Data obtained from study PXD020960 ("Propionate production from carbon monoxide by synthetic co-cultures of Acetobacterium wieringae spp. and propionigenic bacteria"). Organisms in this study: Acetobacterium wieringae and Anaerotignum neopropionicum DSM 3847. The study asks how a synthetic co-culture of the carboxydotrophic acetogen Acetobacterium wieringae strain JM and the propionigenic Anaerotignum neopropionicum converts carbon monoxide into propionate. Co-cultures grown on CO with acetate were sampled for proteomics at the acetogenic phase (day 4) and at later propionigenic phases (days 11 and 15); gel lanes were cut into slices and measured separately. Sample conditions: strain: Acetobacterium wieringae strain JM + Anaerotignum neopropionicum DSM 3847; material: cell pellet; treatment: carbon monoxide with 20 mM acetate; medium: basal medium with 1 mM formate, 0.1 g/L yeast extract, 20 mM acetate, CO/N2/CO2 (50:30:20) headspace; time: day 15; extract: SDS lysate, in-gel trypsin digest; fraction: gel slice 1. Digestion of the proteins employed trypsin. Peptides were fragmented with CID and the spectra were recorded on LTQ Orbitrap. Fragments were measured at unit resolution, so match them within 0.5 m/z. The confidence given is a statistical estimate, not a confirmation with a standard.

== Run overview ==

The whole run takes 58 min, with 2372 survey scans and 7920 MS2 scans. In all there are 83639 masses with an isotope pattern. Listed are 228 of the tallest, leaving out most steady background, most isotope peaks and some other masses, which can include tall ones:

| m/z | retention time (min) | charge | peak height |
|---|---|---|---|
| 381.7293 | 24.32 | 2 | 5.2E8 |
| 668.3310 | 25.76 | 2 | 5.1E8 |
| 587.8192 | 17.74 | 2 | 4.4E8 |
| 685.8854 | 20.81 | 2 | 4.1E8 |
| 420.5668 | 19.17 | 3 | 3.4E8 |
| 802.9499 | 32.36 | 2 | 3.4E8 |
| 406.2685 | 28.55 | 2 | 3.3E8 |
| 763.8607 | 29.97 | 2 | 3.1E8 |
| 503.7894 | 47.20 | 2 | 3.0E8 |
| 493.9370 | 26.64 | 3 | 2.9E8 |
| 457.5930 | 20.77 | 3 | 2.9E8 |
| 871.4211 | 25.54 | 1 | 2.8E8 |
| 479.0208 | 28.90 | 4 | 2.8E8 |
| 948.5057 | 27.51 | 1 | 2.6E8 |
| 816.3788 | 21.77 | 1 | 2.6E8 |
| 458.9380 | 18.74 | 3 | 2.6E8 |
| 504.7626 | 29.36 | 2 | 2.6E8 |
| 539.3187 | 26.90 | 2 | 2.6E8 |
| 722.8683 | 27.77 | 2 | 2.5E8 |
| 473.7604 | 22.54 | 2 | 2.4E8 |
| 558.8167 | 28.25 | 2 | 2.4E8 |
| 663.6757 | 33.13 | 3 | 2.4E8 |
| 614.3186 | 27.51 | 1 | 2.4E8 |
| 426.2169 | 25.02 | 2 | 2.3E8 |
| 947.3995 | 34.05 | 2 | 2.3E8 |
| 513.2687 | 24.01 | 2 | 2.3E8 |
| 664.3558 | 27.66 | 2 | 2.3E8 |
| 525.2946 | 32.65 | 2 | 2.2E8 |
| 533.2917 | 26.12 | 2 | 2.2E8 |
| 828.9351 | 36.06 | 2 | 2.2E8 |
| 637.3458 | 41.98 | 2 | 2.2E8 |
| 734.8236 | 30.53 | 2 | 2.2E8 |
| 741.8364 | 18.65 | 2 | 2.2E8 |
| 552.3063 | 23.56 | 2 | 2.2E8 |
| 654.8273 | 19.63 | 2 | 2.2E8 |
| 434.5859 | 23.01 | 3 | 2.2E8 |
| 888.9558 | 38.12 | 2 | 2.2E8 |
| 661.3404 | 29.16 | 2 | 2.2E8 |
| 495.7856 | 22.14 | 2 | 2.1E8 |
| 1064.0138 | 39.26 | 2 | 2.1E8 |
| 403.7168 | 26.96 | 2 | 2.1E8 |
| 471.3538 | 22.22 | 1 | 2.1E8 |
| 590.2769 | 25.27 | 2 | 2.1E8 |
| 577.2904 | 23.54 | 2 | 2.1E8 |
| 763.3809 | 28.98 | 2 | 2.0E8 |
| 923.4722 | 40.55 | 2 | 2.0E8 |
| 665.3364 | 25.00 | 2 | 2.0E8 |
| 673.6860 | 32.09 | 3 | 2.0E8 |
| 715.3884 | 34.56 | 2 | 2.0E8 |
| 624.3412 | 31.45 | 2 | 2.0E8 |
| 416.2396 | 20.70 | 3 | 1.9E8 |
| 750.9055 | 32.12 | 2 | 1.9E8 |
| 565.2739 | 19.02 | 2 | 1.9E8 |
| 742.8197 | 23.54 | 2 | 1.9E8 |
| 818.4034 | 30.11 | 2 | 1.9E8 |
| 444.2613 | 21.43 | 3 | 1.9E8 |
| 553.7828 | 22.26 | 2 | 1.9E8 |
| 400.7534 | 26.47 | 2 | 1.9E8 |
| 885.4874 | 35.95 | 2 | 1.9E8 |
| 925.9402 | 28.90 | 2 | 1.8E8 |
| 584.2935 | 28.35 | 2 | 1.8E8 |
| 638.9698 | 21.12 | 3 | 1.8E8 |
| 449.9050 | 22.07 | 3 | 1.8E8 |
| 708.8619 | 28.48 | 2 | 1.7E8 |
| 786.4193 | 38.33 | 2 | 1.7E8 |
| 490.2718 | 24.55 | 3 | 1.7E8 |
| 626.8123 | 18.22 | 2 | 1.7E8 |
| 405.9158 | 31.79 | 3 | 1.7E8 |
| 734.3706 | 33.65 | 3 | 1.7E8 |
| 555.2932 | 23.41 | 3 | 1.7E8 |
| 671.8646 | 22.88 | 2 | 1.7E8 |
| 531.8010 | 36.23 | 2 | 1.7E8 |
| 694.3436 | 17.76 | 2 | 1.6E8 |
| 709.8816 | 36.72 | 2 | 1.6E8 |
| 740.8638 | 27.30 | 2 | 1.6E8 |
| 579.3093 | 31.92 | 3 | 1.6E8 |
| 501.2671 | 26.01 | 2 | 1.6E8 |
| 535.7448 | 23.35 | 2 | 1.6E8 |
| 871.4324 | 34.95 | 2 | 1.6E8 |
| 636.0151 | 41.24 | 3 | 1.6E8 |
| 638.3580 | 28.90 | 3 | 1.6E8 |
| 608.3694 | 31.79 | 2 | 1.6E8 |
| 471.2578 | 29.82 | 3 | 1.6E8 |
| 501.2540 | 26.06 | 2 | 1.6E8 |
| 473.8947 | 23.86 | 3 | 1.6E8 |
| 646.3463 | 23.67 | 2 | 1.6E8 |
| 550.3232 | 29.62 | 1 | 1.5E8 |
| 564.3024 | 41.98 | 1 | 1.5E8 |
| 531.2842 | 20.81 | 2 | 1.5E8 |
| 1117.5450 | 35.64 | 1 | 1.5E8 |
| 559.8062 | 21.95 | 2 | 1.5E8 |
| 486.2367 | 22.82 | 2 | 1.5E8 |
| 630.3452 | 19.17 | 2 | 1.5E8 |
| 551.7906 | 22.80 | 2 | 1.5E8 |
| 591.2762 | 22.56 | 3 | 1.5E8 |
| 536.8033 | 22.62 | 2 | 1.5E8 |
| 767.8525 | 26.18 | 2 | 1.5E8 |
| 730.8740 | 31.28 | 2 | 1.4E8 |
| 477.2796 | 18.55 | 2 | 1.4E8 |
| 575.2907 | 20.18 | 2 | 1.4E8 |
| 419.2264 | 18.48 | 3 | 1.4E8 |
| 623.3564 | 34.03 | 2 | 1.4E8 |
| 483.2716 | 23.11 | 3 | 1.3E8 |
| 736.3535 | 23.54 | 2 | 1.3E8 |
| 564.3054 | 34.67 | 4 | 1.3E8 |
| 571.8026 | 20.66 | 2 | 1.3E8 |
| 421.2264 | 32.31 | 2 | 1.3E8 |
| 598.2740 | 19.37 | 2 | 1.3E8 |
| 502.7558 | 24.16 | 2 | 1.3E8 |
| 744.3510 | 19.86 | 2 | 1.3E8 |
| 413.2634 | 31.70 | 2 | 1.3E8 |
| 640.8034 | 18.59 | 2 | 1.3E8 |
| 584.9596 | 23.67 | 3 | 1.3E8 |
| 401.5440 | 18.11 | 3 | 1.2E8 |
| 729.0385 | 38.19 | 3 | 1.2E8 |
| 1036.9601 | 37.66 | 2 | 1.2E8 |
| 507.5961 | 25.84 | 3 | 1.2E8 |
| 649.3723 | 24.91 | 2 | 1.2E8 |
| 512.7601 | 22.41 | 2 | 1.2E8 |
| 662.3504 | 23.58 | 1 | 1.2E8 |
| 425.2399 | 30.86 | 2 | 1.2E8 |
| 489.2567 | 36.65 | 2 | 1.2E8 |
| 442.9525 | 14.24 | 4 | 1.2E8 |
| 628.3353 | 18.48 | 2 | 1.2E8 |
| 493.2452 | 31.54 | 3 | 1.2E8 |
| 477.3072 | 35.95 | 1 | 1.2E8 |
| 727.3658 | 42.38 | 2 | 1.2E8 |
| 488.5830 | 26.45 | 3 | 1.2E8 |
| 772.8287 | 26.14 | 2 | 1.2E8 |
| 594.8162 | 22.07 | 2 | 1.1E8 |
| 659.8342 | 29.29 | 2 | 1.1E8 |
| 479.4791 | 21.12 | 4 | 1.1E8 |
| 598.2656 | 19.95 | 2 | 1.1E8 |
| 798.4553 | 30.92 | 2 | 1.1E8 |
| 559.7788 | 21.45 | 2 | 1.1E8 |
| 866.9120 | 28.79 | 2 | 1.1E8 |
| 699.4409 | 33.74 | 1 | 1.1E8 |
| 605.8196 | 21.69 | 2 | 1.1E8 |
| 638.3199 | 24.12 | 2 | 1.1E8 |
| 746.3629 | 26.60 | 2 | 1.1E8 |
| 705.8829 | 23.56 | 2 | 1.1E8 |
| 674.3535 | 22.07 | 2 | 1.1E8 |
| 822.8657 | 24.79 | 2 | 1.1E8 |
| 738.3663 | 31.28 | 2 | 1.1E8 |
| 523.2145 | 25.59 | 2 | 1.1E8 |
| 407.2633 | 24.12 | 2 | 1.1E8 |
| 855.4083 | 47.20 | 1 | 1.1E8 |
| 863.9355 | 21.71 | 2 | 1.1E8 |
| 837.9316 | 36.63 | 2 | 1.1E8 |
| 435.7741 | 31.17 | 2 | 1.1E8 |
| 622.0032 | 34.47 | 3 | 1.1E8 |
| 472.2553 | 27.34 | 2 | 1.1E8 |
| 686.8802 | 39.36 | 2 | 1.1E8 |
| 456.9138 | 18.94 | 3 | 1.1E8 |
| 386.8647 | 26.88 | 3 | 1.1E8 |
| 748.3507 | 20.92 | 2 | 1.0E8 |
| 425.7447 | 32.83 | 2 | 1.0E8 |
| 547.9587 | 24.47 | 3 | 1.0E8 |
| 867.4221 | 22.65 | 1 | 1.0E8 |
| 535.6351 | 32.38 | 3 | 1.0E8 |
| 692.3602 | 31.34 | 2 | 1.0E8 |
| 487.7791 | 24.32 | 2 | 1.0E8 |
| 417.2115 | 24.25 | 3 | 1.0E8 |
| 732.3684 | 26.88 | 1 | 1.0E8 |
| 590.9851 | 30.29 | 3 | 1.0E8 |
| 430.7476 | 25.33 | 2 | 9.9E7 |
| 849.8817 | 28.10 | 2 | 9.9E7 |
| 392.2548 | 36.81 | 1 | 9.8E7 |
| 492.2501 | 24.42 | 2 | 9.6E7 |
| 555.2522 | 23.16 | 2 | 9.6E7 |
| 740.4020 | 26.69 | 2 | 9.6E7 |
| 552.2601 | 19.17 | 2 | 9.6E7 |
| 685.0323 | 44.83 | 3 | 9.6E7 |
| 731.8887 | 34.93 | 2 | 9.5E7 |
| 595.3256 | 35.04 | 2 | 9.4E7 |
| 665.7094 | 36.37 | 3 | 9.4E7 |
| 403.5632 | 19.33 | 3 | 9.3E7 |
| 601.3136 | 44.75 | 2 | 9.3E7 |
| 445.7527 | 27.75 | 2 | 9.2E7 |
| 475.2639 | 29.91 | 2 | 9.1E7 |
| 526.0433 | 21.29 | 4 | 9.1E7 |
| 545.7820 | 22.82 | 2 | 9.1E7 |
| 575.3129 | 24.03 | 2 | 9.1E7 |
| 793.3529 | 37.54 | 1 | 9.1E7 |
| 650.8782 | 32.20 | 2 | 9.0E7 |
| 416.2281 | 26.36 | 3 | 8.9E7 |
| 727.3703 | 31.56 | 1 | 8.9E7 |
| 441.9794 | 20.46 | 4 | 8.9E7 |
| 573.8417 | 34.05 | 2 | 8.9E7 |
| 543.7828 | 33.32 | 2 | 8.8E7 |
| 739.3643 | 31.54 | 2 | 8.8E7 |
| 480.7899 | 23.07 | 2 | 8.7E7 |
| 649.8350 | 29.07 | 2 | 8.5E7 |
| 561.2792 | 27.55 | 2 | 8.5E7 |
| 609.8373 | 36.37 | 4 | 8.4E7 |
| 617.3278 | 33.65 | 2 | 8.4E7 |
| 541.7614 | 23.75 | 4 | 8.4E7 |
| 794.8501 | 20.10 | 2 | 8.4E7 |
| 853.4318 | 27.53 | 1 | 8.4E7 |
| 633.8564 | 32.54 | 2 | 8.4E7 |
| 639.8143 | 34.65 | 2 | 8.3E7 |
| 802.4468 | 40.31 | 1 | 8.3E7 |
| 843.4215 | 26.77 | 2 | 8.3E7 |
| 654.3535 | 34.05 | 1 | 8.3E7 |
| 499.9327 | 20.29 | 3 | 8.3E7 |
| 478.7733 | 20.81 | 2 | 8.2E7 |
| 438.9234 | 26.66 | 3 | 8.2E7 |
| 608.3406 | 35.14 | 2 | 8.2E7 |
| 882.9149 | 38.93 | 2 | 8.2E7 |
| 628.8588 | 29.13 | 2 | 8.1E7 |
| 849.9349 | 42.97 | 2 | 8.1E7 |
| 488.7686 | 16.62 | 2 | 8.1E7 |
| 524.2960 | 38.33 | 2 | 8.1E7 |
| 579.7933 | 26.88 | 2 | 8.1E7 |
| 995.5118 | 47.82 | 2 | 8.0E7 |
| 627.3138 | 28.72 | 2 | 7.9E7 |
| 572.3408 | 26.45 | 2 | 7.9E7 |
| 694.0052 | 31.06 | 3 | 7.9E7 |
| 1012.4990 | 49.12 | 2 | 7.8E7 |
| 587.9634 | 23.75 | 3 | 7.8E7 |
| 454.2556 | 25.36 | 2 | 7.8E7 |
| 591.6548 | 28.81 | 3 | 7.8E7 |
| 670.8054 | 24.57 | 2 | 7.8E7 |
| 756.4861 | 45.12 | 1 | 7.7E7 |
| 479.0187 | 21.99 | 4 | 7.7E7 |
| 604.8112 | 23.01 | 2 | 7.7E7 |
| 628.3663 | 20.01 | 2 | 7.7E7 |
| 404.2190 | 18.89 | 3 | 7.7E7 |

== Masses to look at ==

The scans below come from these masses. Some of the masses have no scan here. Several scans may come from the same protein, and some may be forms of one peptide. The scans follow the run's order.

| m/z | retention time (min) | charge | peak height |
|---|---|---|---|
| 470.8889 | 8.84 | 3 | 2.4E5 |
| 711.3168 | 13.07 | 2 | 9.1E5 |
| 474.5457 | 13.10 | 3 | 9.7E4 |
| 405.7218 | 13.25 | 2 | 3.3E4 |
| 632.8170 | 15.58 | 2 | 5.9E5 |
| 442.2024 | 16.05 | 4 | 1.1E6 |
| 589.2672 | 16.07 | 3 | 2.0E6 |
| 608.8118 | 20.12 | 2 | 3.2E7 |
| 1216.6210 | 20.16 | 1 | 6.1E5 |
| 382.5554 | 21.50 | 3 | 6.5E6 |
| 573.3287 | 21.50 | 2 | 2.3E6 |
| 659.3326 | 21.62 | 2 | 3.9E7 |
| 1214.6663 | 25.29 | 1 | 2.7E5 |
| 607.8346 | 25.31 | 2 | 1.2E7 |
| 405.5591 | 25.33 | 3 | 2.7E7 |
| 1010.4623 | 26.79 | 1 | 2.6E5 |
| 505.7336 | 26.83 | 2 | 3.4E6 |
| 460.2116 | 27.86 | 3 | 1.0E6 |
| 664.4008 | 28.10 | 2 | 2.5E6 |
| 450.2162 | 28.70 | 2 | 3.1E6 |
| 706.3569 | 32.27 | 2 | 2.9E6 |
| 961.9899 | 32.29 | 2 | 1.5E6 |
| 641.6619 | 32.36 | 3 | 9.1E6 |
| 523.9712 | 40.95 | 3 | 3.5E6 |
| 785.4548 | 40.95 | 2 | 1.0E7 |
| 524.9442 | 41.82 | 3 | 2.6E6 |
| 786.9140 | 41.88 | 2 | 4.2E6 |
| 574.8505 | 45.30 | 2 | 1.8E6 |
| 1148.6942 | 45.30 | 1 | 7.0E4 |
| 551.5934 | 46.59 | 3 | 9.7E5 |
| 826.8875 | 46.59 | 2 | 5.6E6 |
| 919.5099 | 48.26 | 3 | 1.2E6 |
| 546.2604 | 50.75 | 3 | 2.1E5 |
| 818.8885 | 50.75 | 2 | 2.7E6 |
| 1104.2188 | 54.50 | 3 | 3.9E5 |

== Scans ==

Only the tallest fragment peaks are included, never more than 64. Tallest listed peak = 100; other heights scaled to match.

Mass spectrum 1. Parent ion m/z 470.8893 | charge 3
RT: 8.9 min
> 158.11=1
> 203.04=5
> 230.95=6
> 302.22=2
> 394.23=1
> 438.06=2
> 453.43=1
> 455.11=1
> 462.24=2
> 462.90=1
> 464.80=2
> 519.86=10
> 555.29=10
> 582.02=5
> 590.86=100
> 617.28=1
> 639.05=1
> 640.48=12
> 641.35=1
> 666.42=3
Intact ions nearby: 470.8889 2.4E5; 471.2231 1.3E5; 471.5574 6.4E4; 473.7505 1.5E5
Peak labels: 203.04: a2, 230.95: b2, 519.86: y10++, 555.29: y11++, 582.02: y12-H2O++, 590.86: y12++, 640.48: y13++
Assignment: MVAAGTSAHSDHAR
How sure: 0.90

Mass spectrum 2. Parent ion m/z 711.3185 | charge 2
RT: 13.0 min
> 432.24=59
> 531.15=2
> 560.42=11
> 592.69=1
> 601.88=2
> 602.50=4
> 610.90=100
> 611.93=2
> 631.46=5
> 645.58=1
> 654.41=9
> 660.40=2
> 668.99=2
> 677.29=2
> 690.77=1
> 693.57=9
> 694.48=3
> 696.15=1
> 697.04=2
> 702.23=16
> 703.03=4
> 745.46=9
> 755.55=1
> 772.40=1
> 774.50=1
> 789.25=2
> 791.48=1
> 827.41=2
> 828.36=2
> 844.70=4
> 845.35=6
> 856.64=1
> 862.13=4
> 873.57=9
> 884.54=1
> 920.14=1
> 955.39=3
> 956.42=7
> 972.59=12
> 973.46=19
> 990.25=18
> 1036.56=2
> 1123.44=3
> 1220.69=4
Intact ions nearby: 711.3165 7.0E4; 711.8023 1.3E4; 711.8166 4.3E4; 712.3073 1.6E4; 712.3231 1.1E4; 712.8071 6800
Peak labels: 432.24: y3, 531.15: b5-H2O, 560.42: y4, 601.88: y10-H2O++, 610.90: y10++, 631.46: y5, 654.41: y11++, 660.40: b6-NH3, 677.29: b6, 702.23: precursor-H2O++, 745.46: y6, 845.35: b8-NH3, 873.57: y7, 972.59: b9-H2O, 973.46: b9-NH3, 990.25: b9, 1036.56: y8, 1123.44: y9, 1220.69: y10
Assignment: NSPSYQNAQPC[Carbamidomethyl]R
How sure: 0.99

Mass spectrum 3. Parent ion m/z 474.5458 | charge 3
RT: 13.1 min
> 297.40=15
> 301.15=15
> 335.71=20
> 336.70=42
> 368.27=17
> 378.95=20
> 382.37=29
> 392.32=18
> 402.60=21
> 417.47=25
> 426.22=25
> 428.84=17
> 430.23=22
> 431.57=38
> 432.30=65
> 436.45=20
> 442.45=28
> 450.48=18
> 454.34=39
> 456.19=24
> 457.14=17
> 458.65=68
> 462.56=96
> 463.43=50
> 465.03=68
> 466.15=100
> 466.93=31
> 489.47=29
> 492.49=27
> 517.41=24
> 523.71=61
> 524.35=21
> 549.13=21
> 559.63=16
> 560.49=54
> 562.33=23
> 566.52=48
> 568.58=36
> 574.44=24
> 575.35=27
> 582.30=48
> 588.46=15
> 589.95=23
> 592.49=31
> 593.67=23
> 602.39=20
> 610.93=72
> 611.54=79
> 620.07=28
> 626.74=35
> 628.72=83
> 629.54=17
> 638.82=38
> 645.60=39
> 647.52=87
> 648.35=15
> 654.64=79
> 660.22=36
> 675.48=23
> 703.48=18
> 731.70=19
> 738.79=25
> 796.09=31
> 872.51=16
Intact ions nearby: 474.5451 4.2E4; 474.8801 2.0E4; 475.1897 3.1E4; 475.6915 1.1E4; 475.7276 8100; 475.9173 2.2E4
The same neutral mass as scan 2, at another charge and at about the same time. The peaks in common include scan 2's y3, y4, y10++ and y11++.
Peak labels: 431.57: b8++, 432.30: y3, 549.13: b5, 560.49: y4, 562.33: y9++, 610.93: y10++, 654.64: y11++
Assignment: NSPSYQNAQPC[Carbamidomethyl]R
How sure: 0.90

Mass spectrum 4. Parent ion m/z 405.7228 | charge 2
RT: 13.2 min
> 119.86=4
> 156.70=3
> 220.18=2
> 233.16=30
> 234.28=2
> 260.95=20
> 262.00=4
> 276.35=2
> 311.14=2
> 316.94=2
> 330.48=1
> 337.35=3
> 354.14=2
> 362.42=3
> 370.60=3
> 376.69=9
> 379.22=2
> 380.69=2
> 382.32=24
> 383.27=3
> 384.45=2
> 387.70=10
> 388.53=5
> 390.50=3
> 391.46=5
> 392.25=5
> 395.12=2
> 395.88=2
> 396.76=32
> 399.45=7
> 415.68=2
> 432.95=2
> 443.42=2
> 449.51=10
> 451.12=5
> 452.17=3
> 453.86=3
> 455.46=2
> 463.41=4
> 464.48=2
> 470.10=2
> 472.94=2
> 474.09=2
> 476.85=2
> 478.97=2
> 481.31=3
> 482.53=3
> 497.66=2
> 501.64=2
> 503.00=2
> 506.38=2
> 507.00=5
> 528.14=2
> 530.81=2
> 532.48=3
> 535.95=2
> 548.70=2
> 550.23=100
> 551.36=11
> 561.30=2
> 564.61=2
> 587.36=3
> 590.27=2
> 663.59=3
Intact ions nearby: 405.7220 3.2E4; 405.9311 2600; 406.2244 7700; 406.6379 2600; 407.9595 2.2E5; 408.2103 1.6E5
Peak labels: 233.16: a2, 362.42: y3, 396.76: precursor-H2O++, 449.51: b4, 463.41: y4, 464.48: y4 isotope, 532.48: y5-H2O, 550.23: y5, 551.36: y5 isotope, 663.59: y6
Assignment: FISTSQK
How sure: 0.90

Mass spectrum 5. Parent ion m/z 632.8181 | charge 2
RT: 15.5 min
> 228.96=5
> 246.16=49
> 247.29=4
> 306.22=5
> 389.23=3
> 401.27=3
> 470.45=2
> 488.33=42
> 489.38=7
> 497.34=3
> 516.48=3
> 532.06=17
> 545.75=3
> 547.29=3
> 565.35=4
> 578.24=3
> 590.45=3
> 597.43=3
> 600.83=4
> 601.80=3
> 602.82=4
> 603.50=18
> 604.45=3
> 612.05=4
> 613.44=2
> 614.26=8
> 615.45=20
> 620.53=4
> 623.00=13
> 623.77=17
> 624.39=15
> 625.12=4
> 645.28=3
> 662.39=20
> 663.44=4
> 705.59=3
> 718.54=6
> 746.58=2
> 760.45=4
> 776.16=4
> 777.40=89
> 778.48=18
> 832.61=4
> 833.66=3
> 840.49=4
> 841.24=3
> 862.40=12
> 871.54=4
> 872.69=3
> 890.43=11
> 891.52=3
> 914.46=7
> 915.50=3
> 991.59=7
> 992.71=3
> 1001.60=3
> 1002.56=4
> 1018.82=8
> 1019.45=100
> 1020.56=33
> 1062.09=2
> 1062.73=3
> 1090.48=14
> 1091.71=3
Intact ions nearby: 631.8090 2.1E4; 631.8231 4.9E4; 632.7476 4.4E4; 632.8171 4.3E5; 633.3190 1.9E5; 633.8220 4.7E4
Peak labels: no assignments
Assignment: unidentified

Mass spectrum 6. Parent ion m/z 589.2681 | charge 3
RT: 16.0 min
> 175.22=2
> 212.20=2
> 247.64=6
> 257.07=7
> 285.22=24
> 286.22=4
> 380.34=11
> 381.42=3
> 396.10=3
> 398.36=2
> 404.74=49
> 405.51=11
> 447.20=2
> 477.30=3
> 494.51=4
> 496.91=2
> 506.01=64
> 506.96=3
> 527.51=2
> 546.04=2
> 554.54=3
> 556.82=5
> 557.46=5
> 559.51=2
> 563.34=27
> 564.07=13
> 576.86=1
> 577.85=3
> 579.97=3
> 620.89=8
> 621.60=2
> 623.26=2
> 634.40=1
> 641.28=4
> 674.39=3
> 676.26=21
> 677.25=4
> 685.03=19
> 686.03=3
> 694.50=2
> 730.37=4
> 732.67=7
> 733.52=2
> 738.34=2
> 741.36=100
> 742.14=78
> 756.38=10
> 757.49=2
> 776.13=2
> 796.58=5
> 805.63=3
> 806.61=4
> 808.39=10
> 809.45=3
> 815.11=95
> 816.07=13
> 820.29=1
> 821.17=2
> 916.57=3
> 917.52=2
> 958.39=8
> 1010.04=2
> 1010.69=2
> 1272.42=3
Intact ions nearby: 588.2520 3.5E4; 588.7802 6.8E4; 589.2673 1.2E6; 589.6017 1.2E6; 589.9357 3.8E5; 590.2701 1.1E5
Peak labels: 175.22: y1, 247.64: y3++, 257.07: a2, 285.22: b2, 380.34: b3-H2O, 381.42: b3-H2O isotope, 398.36: b3, 404.74: y6++, 477.30: y3-NH3, 506.01: y8++, 563.34: y9++ or b10-H2O++, 564.07: b10-NH3++, 620.89: y10++, 641.28: b5, 685.03: y11++, 741.36: y12++, 756.38: b6, 757.49: b6 isotope, 796.58: b13++, 808.39: y6, 809.45: y6 isotope, 815.11: y13++, 958.39: b8, 1272.42: b11
Assignment: HFIQDDSDNAEYRR
How sure: 0.99

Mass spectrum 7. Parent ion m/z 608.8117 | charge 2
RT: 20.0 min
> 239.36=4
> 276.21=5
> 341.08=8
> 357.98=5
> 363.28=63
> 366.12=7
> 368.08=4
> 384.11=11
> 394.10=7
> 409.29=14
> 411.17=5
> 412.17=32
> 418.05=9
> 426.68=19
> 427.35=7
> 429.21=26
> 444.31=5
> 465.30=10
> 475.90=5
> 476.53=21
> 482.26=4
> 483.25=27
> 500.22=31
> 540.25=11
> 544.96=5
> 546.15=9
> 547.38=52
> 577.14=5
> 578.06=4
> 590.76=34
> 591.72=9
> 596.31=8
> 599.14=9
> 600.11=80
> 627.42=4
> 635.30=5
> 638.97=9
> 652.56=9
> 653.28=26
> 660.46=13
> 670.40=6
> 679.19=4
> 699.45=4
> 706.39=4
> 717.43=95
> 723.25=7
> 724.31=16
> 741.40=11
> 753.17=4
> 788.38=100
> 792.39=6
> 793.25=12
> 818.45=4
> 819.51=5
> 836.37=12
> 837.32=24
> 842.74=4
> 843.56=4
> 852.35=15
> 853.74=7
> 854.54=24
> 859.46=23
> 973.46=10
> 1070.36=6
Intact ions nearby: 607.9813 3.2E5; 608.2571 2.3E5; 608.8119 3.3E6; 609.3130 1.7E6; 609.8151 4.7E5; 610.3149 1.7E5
Peak labels: 276.21: y2, 341.08: b4-NH3, 363.28: y3, 411.17: b5-H2O, 412.17: b5-NH3, 429.21: b5, 482.26: b6-H2O, 483.25: b6-NH3, 500.22: b6, 540.25: b7-NH3, 544.96: y11++, 547.38: y5, 600.11: precursor-H2O++, 653.28: b8-NH3, 660.46: y6, 670.40: b8, 699.45: y7-H2O, 717.43: y7, 724.31: b9-NH3, 741.40: b9, 788.38: y8, 854.54: b10, 859.46: y9, 973.46: y10
Assignment: AGDNAAGLAISEK
How sure: 0.99

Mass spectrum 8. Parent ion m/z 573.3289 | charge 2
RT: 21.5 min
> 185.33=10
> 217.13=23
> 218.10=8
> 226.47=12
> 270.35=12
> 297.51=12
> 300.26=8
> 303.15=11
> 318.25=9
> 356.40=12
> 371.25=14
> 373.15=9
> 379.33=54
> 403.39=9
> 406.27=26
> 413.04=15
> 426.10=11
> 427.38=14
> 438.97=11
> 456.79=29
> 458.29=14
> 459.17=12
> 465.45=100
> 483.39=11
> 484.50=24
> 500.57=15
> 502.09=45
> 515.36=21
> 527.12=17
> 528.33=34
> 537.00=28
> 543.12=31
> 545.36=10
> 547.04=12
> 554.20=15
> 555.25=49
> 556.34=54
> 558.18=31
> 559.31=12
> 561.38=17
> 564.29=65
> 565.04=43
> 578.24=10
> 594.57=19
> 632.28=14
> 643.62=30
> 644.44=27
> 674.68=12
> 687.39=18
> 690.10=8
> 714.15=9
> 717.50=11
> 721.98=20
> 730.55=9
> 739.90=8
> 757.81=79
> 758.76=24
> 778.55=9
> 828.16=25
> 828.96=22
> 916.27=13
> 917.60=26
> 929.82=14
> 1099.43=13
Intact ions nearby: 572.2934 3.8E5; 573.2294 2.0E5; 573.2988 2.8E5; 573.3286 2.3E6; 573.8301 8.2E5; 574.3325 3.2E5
Peak labels: 217.13: b2, 300.26: b3-H2O, 303.15: y2, 318.25: b3, 371.25: b4-H2O, 379.33: y6++, 465.45: y8++, 502.09: b5, 515.36: y4, 564.29: precursor-H2O++, 757.81: y6, 758.76: y6 isotope
Assignment: SETALEIVKR
How sure: 0.98

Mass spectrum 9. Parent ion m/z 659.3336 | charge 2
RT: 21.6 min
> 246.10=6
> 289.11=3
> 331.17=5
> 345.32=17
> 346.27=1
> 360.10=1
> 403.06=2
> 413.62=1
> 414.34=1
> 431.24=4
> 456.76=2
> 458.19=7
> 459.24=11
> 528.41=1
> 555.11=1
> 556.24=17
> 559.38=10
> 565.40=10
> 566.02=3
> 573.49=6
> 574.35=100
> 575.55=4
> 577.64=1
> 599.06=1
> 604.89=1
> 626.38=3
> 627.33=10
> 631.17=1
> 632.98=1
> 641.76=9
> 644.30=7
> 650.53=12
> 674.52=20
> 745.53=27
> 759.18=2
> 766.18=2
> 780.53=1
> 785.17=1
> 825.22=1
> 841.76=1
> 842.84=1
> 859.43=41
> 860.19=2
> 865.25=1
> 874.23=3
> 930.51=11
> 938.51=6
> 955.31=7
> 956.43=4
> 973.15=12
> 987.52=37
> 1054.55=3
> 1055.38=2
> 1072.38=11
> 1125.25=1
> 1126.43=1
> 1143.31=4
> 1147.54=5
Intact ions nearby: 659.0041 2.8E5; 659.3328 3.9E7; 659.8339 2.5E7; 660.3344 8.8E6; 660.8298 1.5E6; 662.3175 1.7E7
Peak labels: 246.10: y2, 331.17: b3, 345.32: y3, 431.24: a5, 458.19: y4, 459.24: b5, 556.24: b6-NH3, 559.38: y5, 565.40: y11-H2O++, 573.49: b6, 574.35: y11++, 626.38: b7-H2O, 627.33: b7-NH3, 644.30: b7, 650.53: precursor-H2O++, 674.52: y6, 745.53: y7, 759.18: b8, 859.43: y8, 930.51: y9, 955.31: b10-H2O, 973.15: b10, 987.52: y10, 1054.55: b11-H2O, 1072.38: b11, 1147.54: y11
Assignment: GIC[Carbamidomethyl]GANADTIVAR
How sure: 0.99

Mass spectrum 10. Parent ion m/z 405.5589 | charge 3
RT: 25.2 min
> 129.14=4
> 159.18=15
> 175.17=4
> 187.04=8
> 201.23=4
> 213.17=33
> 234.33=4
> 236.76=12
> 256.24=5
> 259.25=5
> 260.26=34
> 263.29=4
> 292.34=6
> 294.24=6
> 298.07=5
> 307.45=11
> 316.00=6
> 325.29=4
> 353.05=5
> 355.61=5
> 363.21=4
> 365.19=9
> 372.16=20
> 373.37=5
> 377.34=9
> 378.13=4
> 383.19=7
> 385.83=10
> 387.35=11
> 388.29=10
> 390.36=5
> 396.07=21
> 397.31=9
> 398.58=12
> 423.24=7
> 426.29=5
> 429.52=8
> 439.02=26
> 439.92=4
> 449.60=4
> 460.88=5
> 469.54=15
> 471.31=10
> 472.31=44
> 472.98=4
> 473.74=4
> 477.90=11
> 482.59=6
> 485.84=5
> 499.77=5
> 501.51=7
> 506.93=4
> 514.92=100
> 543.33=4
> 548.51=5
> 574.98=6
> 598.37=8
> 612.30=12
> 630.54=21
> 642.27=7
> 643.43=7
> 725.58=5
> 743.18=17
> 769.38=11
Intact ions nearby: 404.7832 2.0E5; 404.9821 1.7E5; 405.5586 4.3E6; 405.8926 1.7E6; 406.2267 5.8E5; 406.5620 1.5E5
Peak labels: 159.18: a2, 187.04: b2, 236.76: y4++, 260.26: y2, 372.16: b7++, 469.54: b9-H2O++, 471.31: y8++, 472.31: y4, 514.92: y9++, 612.30: b6-H2O, 630.54: b6
Assignment: DASKVEIPDIK
How sure: 0.99

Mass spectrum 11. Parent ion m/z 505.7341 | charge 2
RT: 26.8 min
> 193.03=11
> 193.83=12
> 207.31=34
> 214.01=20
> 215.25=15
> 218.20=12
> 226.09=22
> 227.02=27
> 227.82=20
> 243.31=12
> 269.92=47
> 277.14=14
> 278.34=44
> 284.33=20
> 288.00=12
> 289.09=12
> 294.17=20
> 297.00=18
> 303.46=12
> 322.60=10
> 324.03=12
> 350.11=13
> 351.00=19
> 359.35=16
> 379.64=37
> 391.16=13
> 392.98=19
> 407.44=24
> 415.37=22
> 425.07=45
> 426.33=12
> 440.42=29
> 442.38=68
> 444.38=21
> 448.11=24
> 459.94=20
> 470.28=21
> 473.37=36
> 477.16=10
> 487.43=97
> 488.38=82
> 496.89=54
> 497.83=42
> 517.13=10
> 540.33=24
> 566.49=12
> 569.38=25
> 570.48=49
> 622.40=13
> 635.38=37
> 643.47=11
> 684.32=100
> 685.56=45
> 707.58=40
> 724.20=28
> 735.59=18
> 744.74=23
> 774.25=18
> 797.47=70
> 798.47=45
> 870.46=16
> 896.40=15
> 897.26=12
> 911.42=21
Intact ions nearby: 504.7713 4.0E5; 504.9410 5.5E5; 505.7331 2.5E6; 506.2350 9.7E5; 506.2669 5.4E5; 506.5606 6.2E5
Peak labels: 442.38: b4, 496.89: precursor-H2O++, 540.33: b5-NH3, 569.38: y4, 684.32: y5, 797.47: y6, 798.47: y6 isotope, 911.42: y7
Assignment: VNLDDFC[Carbamidomethyl]K
How sure: 0.95

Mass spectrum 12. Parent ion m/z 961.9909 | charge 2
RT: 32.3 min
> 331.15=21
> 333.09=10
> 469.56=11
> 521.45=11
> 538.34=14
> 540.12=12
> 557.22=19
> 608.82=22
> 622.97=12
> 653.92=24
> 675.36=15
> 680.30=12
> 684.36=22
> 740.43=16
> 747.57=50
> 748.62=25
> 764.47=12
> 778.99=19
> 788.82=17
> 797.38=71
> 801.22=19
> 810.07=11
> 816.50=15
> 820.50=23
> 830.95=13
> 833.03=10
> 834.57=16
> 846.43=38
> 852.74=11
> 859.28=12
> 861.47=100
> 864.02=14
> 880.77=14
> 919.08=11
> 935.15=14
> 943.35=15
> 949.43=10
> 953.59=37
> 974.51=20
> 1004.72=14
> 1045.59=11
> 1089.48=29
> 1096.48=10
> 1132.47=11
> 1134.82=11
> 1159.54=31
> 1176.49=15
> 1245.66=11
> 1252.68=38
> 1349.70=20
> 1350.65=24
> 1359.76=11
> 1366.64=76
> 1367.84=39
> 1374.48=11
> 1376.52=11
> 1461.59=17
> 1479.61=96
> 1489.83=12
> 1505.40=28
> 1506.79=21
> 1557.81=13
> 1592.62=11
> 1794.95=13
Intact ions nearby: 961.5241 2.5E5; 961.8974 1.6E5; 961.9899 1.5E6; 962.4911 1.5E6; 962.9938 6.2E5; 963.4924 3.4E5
Peak labels: 331.15: y3 or b3, 540.12: b5-NH3, 557.22: b5, 740.43: y13++, 747.57: y7, 748.62: y7 isotope, 816.50: b7-H2O, 834.57: b7, 846.43: y8, 861.47: y15++, 949.43: b8, 974.51: y9, 1089.48: y10, 1159.54: b10-NH3, 1176.49: b10, 1252.68: y11, 1349.70: y12-NH3, 1366.64: y12, 1367.84: y12 isotope, 1376.52: b12, 1479.61: y13, 1592.62: b14 or y14
Assignment: SNEILNYDKVAEESLAK
How sure: 0.99

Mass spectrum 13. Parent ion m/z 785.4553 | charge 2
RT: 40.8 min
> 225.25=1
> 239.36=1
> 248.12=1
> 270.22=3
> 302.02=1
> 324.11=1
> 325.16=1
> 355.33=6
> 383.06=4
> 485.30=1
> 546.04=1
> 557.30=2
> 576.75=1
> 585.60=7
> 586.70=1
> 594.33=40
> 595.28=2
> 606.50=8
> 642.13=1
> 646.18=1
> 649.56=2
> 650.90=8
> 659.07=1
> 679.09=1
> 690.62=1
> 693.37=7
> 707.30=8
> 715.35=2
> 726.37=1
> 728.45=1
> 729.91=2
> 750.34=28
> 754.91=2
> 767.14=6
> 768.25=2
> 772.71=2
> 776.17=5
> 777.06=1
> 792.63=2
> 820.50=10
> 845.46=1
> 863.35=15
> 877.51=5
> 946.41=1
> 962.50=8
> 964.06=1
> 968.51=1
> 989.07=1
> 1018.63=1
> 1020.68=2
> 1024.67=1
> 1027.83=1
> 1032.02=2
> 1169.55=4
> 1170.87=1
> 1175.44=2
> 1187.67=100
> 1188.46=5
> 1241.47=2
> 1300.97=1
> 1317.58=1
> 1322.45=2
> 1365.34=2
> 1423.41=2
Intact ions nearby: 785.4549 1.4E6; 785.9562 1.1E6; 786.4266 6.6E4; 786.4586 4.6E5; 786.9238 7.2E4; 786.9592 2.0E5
Peak labels: 270.22: b3, 355.33: a4, 383.06: b4, 594.33: y11++, 606.50: y5, 650.90: y12++, 693.37: y6, 707.30: b7, 750.34: y7, 820.50: b8, 863.35: y8, 877.51: b9, 962.50: y9, 1169.55: y11-H2O, 1187.67: y11
Assignment: LGVIPQVLGSPNFTK
How sure: 0.99

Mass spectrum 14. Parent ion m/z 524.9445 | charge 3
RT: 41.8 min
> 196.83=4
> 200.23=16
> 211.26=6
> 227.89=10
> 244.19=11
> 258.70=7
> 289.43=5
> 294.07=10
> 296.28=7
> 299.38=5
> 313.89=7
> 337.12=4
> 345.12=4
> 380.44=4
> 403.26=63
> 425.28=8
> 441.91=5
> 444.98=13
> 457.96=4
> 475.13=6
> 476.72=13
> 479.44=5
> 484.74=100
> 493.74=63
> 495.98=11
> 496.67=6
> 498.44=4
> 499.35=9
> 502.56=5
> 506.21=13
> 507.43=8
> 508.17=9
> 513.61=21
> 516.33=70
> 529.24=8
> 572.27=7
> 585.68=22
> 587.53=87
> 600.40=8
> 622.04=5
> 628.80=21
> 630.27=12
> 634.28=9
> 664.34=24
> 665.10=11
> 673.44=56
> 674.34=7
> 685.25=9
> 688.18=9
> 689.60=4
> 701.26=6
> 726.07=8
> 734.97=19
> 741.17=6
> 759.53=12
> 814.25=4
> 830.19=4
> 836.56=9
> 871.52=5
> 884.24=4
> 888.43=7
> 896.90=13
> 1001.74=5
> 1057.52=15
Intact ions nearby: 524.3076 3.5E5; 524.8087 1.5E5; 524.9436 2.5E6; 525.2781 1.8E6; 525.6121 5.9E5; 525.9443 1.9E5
Peak labels: 200.23: a2, 258.70: y4++, 299.38: b3, 380.44: y7++, 403.26: y3, 444.98: y8++, 484.74: b9-H2O++, 493.74: b9++, 499.35: y4-NH3, 516.33: y4, 529.24: b10++, 572.27: b5, 585.68: b11++, 587.53: y5, 664.34: y12-H2O++, 673.44: y12++, 685.25: b6, 759.53: y7, 871.52: y8-NH3, 888.43: y8, 1001.74: y9, 1057.52: b10
Assignment: NLAC[Carbamidomethyl]IIETAAINNR
How sure: 0.99

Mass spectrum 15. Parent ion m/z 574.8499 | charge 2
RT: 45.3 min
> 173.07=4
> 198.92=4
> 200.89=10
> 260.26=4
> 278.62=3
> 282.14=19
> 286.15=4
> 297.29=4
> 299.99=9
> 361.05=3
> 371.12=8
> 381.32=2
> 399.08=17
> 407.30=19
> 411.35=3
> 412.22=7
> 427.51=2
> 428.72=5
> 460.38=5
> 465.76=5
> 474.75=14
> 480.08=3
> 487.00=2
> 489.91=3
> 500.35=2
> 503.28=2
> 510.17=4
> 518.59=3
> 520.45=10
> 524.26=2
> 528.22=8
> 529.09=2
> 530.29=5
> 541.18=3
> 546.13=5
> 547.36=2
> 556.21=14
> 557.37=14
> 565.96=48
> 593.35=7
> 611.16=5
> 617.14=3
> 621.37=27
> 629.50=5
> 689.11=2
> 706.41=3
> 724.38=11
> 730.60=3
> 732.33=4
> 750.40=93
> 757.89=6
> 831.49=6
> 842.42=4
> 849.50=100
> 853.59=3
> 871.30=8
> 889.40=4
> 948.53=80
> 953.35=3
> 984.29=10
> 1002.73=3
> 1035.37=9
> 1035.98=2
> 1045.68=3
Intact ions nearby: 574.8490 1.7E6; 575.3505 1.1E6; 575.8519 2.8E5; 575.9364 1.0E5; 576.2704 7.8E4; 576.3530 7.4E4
Peak labels: 173.07: a2, 200.89: b2, 260.26: y2, 282.14: b3-H2O, 299.99: b3, 381.32: b4-H2O, 399.08: b4, 407.30: y3, 474.75: y8++, 503.28: y4-NH3, 510.17: b5-H2O, 520.45: y4, 528.22: b5, 529.09: b5 isotope, 565.96: precursor-H2O++, 621.37: y5, 629.50: b6, 724.38: b7-H2O, 732.33: y6-H2O, 750.40: y6, 831.49: y7-H2O, 849.50: y7, 871.30: b8-H2O, 889.40: b8, 948.53: y8, 1002.73: b9, 1035.37: y9
Assignment: LSVVETIFLK
How sure: 0.99

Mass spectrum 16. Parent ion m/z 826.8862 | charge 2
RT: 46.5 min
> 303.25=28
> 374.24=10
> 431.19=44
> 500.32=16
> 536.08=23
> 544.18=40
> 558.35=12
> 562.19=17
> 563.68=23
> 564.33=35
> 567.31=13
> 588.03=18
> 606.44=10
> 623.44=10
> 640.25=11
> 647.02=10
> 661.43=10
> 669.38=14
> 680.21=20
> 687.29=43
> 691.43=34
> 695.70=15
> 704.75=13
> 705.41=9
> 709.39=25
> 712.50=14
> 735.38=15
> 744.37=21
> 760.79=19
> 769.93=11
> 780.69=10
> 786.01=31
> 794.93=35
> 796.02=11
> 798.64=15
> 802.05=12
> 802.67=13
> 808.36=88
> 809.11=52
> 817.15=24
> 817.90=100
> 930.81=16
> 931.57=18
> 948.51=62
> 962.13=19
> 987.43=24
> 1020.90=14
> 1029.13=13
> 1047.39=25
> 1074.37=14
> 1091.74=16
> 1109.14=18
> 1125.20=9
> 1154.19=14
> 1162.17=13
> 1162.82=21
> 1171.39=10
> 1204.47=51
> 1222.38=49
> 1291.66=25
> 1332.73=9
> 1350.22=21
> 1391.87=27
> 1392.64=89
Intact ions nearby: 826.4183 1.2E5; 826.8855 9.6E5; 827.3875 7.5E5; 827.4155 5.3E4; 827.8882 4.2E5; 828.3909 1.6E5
Peak labels: 303.25: y2, 374.24: y3, 431.19: y4, 544.18: y5, 606.44: b5, 687.29: b6-H2O, 691.43: y6, 705.41: b6, 817.90: precursor-H2O++, 948.51: y8, 1047.39: y9, 1162.82: y10, 1222.38: b10, 1291.66: y11, 1332.73: b12-H2O, 1392.64: y12
Assignment: LM[Oxidation]TEDVQEFIGAHF
How sure: 0.99

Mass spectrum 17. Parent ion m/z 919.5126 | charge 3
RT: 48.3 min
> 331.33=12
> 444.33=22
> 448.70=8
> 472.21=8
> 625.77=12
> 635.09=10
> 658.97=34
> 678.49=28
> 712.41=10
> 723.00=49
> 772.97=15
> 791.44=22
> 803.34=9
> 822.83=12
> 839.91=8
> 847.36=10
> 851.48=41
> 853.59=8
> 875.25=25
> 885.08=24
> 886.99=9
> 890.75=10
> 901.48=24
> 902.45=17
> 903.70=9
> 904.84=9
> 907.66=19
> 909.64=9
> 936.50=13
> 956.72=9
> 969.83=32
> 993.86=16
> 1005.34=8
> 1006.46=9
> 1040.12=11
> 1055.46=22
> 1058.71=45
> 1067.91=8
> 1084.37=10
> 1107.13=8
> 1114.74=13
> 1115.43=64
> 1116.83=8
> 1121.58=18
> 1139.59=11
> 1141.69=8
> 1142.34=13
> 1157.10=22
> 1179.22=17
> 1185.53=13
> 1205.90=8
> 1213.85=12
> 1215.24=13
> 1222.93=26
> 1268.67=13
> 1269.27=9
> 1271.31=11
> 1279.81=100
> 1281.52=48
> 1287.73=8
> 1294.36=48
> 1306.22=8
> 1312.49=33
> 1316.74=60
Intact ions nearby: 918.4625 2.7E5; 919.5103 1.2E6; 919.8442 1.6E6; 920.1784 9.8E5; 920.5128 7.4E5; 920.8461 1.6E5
Peak labels: 444.33: y4, 472.21: b9++, 658.97: y12++, 678.49: y6, 723.00: y13++, 791.44: y7, 822.83: y15++, 851.48: y16++, 853.59: y24+++, 890.75: y8, 936.50: y18++, 1040.12: b20++, 1055.46: b10, 1058.71: y20++, 1115.43: y21++, 1121.58: b21++, 1157.10: b22++, 1179.22: y22++, 1185.53: b23++ or a12, 1222.93: y23++, 1279.81: y24++, 1312.49: b13, 1316.74: y12
Assignment: VVNSQLEDGLGTVKPLTDVIYAGVIR
How sure: 0.99

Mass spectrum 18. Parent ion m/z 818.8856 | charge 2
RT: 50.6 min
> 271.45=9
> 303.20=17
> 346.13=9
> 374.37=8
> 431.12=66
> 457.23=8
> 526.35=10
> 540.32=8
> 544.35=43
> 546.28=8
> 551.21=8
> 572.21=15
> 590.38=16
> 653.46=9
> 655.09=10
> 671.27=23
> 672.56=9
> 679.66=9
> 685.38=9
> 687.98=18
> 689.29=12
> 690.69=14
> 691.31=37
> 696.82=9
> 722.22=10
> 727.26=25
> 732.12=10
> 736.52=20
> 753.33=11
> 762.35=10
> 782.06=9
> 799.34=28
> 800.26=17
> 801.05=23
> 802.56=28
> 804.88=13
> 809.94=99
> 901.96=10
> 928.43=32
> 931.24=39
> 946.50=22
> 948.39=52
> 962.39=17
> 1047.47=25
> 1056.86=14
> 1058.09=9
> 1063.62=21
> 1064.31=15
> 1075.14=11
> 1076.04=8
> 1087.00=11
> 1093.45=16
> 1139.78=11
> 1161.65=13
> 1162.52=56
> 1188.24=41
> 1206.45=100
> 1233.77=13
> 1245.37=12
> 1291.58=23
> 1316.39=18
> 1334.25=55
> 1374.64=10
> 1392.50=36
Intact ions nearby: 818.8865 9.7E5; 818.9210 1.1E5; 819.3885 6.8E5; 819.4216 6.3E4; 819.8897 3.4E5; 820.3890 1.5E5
Relative to scan 16, this peptide measures about 16.00 Da lighter. Shared peaks include that scan's y4, y5, y6, y8, y9, y10, y11 and y12. Shifted by that mass: scan 16's b6 to 689.29, b10 to 1206.45.
Peak labels: 303.20: y2, 346.13: b3, 431.12: y4, 457.23: b4-H2O, 544.35: y5, 572.21: b5-H2O, 671.27: b6-H2O, 689.29: b6, 691.31: y6, 696.82: y12++, 762.35: y13++, 799.34: b7-H2O, 809.94: precursor-H2O++, 928.43: b8-H2O, 946.50: b8, 948.39: y8, 1047.47: y9, 1093.45: b9, 1162.52: y10, 1206.45: b10, 1291.58: y11, 1392.50: y12
Assignment: LMTEDVQEFIGAHF
How sure: 0.99

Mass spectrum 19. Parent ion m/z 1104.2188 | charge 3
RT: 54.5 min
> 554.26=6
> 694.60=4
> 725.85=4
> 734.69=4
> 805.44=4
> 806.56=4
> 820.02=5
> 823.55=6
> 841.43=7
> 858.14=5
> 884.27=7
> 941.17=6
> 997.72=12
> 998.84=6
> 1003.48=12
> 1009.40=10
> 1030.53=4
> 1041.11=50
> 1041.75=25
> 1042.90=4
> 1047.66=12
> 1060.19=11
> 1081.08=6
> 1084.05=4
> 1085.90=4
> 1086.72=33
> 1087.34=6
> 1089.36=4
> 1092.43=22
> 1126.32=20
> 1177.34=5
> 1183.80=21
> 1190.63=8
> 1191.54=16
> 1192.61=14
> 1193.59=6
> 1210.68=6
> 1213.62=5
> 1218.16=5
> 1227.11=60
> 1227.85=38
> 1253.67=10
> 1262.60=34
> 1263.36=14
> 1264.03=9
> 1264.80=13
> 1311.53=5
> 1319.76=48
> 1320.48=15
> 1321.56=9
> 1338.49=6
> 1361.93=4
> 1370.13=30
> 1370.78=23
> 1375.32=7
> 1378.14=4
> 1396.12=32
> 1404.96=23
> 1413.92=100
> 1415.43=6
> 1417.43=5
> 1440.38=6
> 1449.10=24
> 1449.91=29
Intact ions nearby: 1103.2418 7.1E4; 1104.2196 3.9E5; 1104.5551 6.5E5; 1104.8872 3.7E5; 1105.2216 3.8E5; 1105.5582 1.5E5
Peak labels: 554.26: b6-H2O, 841.43: b9-NH3, 941.17: y17++, 997.72: y18++, 1009.40: y29+++, 1041.11: y19++, 1047.66: y30+++, 1126.32: y21++, 1183.80: y22++, 1210.68: y10, 1213.62: b13-NH3, 1227.11: y23++, 1253.67: y24-H2O++, 1262.60: y24++, 1264.80: y11-NH3, 1319.76: y25++, 1370.13: y26++, 1404.96: y27-H2O++, 1413.92: y27++, 1449.10: y28++
Assignment: GLDQASTNASDGISLLQTAEGALNETHSILQR
How sure: 0.99

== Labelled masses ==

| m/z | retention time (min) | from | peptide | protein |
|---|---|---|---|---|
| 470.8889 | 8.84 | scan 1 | MVAAGTSAHSDHAR | cooS |
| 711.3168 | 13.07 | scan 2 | NSPSYQNAQPC[Carbamidomethyl]R | Putative nitroreductase TM1586 domain-containing protein (A0A5D0WWD1) |
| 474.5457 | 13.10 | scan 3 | NSPSYQNAQPC[Carbamidomethyl]R | Putative nitroreductase TM1586 domain-containing protein (A0A5D0WWD1) |
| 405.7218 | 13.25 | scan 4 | FISTSQK | cooS |
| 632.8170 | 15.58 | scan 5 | unassigned | - |
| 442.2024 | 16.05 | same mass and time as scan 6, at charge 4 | HFIQDDSDNAEYRR | Putative nitroreductase TM1586 domain-containing protein (A0A5D0WWD1) |
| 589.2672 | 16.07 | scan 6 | HFIQDDSDNAEYRR | Putative nitroreductase TM1586 domain-containing protein (A0A5D0WWD1) |
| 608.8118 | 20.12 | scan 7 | AGDNAAGLAISEK | Flagellin (A0A5D0WNR5) |
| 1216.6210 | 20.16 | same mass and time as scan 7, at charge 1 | AGDNAAGLAISEK | Flagellin (A0A5D0WNR5) |
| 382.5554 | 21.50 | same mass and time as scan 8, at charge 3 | SETALEIVKR | hprK |
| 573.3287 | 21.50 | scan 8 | SETALEIVKR | hprK |
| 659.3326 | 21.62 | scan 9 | GIC[Carbamidomethyl]GANADTIVAR | cooS |
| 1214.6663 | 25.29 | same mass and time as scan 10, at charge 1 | DASKVEIPDIK | cooS |
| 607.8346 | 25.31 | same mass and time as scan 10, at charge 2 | DASKVEIPDIK | cooS |
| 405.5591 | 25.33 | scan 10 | DASKVEIPDIK | cooS |
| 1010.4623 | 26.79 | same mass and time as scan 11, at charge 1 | VNLDDFC[Carbamidomethyl]K | hprK |
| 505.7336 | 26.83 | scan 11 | VNLDDFC[Carbamidomethyl]K | hprK |
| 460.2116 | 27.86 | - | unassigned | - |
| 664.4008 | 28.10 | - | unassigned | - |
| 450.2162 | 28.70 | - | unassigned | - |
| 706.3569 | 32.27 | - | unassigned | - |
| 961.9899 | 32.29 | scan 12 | SNEILNYDKVAEESLAK | cooS |
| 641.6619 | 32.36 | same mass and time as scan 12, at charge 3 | SNEILNYDKVAEESLAK | cooS |
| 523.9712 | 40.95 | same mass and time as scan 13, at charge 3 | LGVIPQVLGSPNFTK | cooS |
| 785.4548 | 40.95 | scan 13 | LGVIPQVLGSPNFTK | cooS |
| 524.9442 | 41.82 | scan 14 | NLAC[Carbamidomethyl]IIETAAINNR | hprK |
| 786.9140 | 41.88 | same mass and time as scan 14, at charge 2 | NLAC[Carbamidomethyl]IIETAAINNR | hprK |
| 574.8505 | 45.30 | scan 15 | LSVVETIFLK | Putative nitroreductase TM1586 domain-containing protein (A0A5D0WWD1) |
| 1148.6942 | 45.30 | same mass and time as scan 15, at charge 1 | LSVVETIFLK | Putative nitroreductase TM1586 domain-containing protein (A0A5D0WWD1) |
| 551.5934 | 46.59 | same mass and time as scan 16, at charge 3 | LM[Oxidation]TEDVQEFIGAHF | cooS |
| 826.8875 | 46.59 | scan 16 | LM[Oxidation]TEDVQEFIGAHF | cooS |
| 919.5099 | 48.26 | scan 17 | VVNSQLEDGLGTVKPLTDVIYAGVIR | cooS |
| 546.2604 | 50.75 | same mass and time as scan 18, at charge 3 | LMTEDVQEFIGAHF | cooS |
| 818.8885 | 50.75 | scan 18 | LMTEDVQEFIGAHF | cooS |
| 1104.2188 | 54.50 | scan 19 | GLDQASTNASDGISLLQTAEGALNETHSILQR | Flagellin (A0A5D0WNR5) |

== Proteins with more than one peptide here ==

- Scans 1, 4, 9, 10, 12, 13, 16, 17 and 18: 8 peptides of Carbon monoxide dehydrogenase (cooS, A0A5D0WUD3, Acetobacterium wieringae). These scans cover residues 2-18, 68-80, 85-98, 350-356, 391-401, 420-445 and 578-606 of its 632 residues.
- Scans 2, 3, 6 and 15: 3 peptides of Putative nitroreductase TM1586 domain-containing protein (FXB42_02445, A0A5D0WWD1, Acetobacterium wieringae). These scans cover residues 182-191, 216-227 and 272-285 of its 291 residues.
- Scans 7 and 19: 2 peptides of Flagellin (FXB42_08730, A0A5D0WNR5, Acetobacterium wieringae). These scans cover residues 39-51 and 58-89 of its 359 residues.
- Scans 8, 11 and 14: 3 peptides of HPr kinase/phosphorylase (hprK, A0A5D0WPD7, Acetobacterium wieringae). These scans cover residues 20-27, 175-184 and 285-298 of its 339 residues.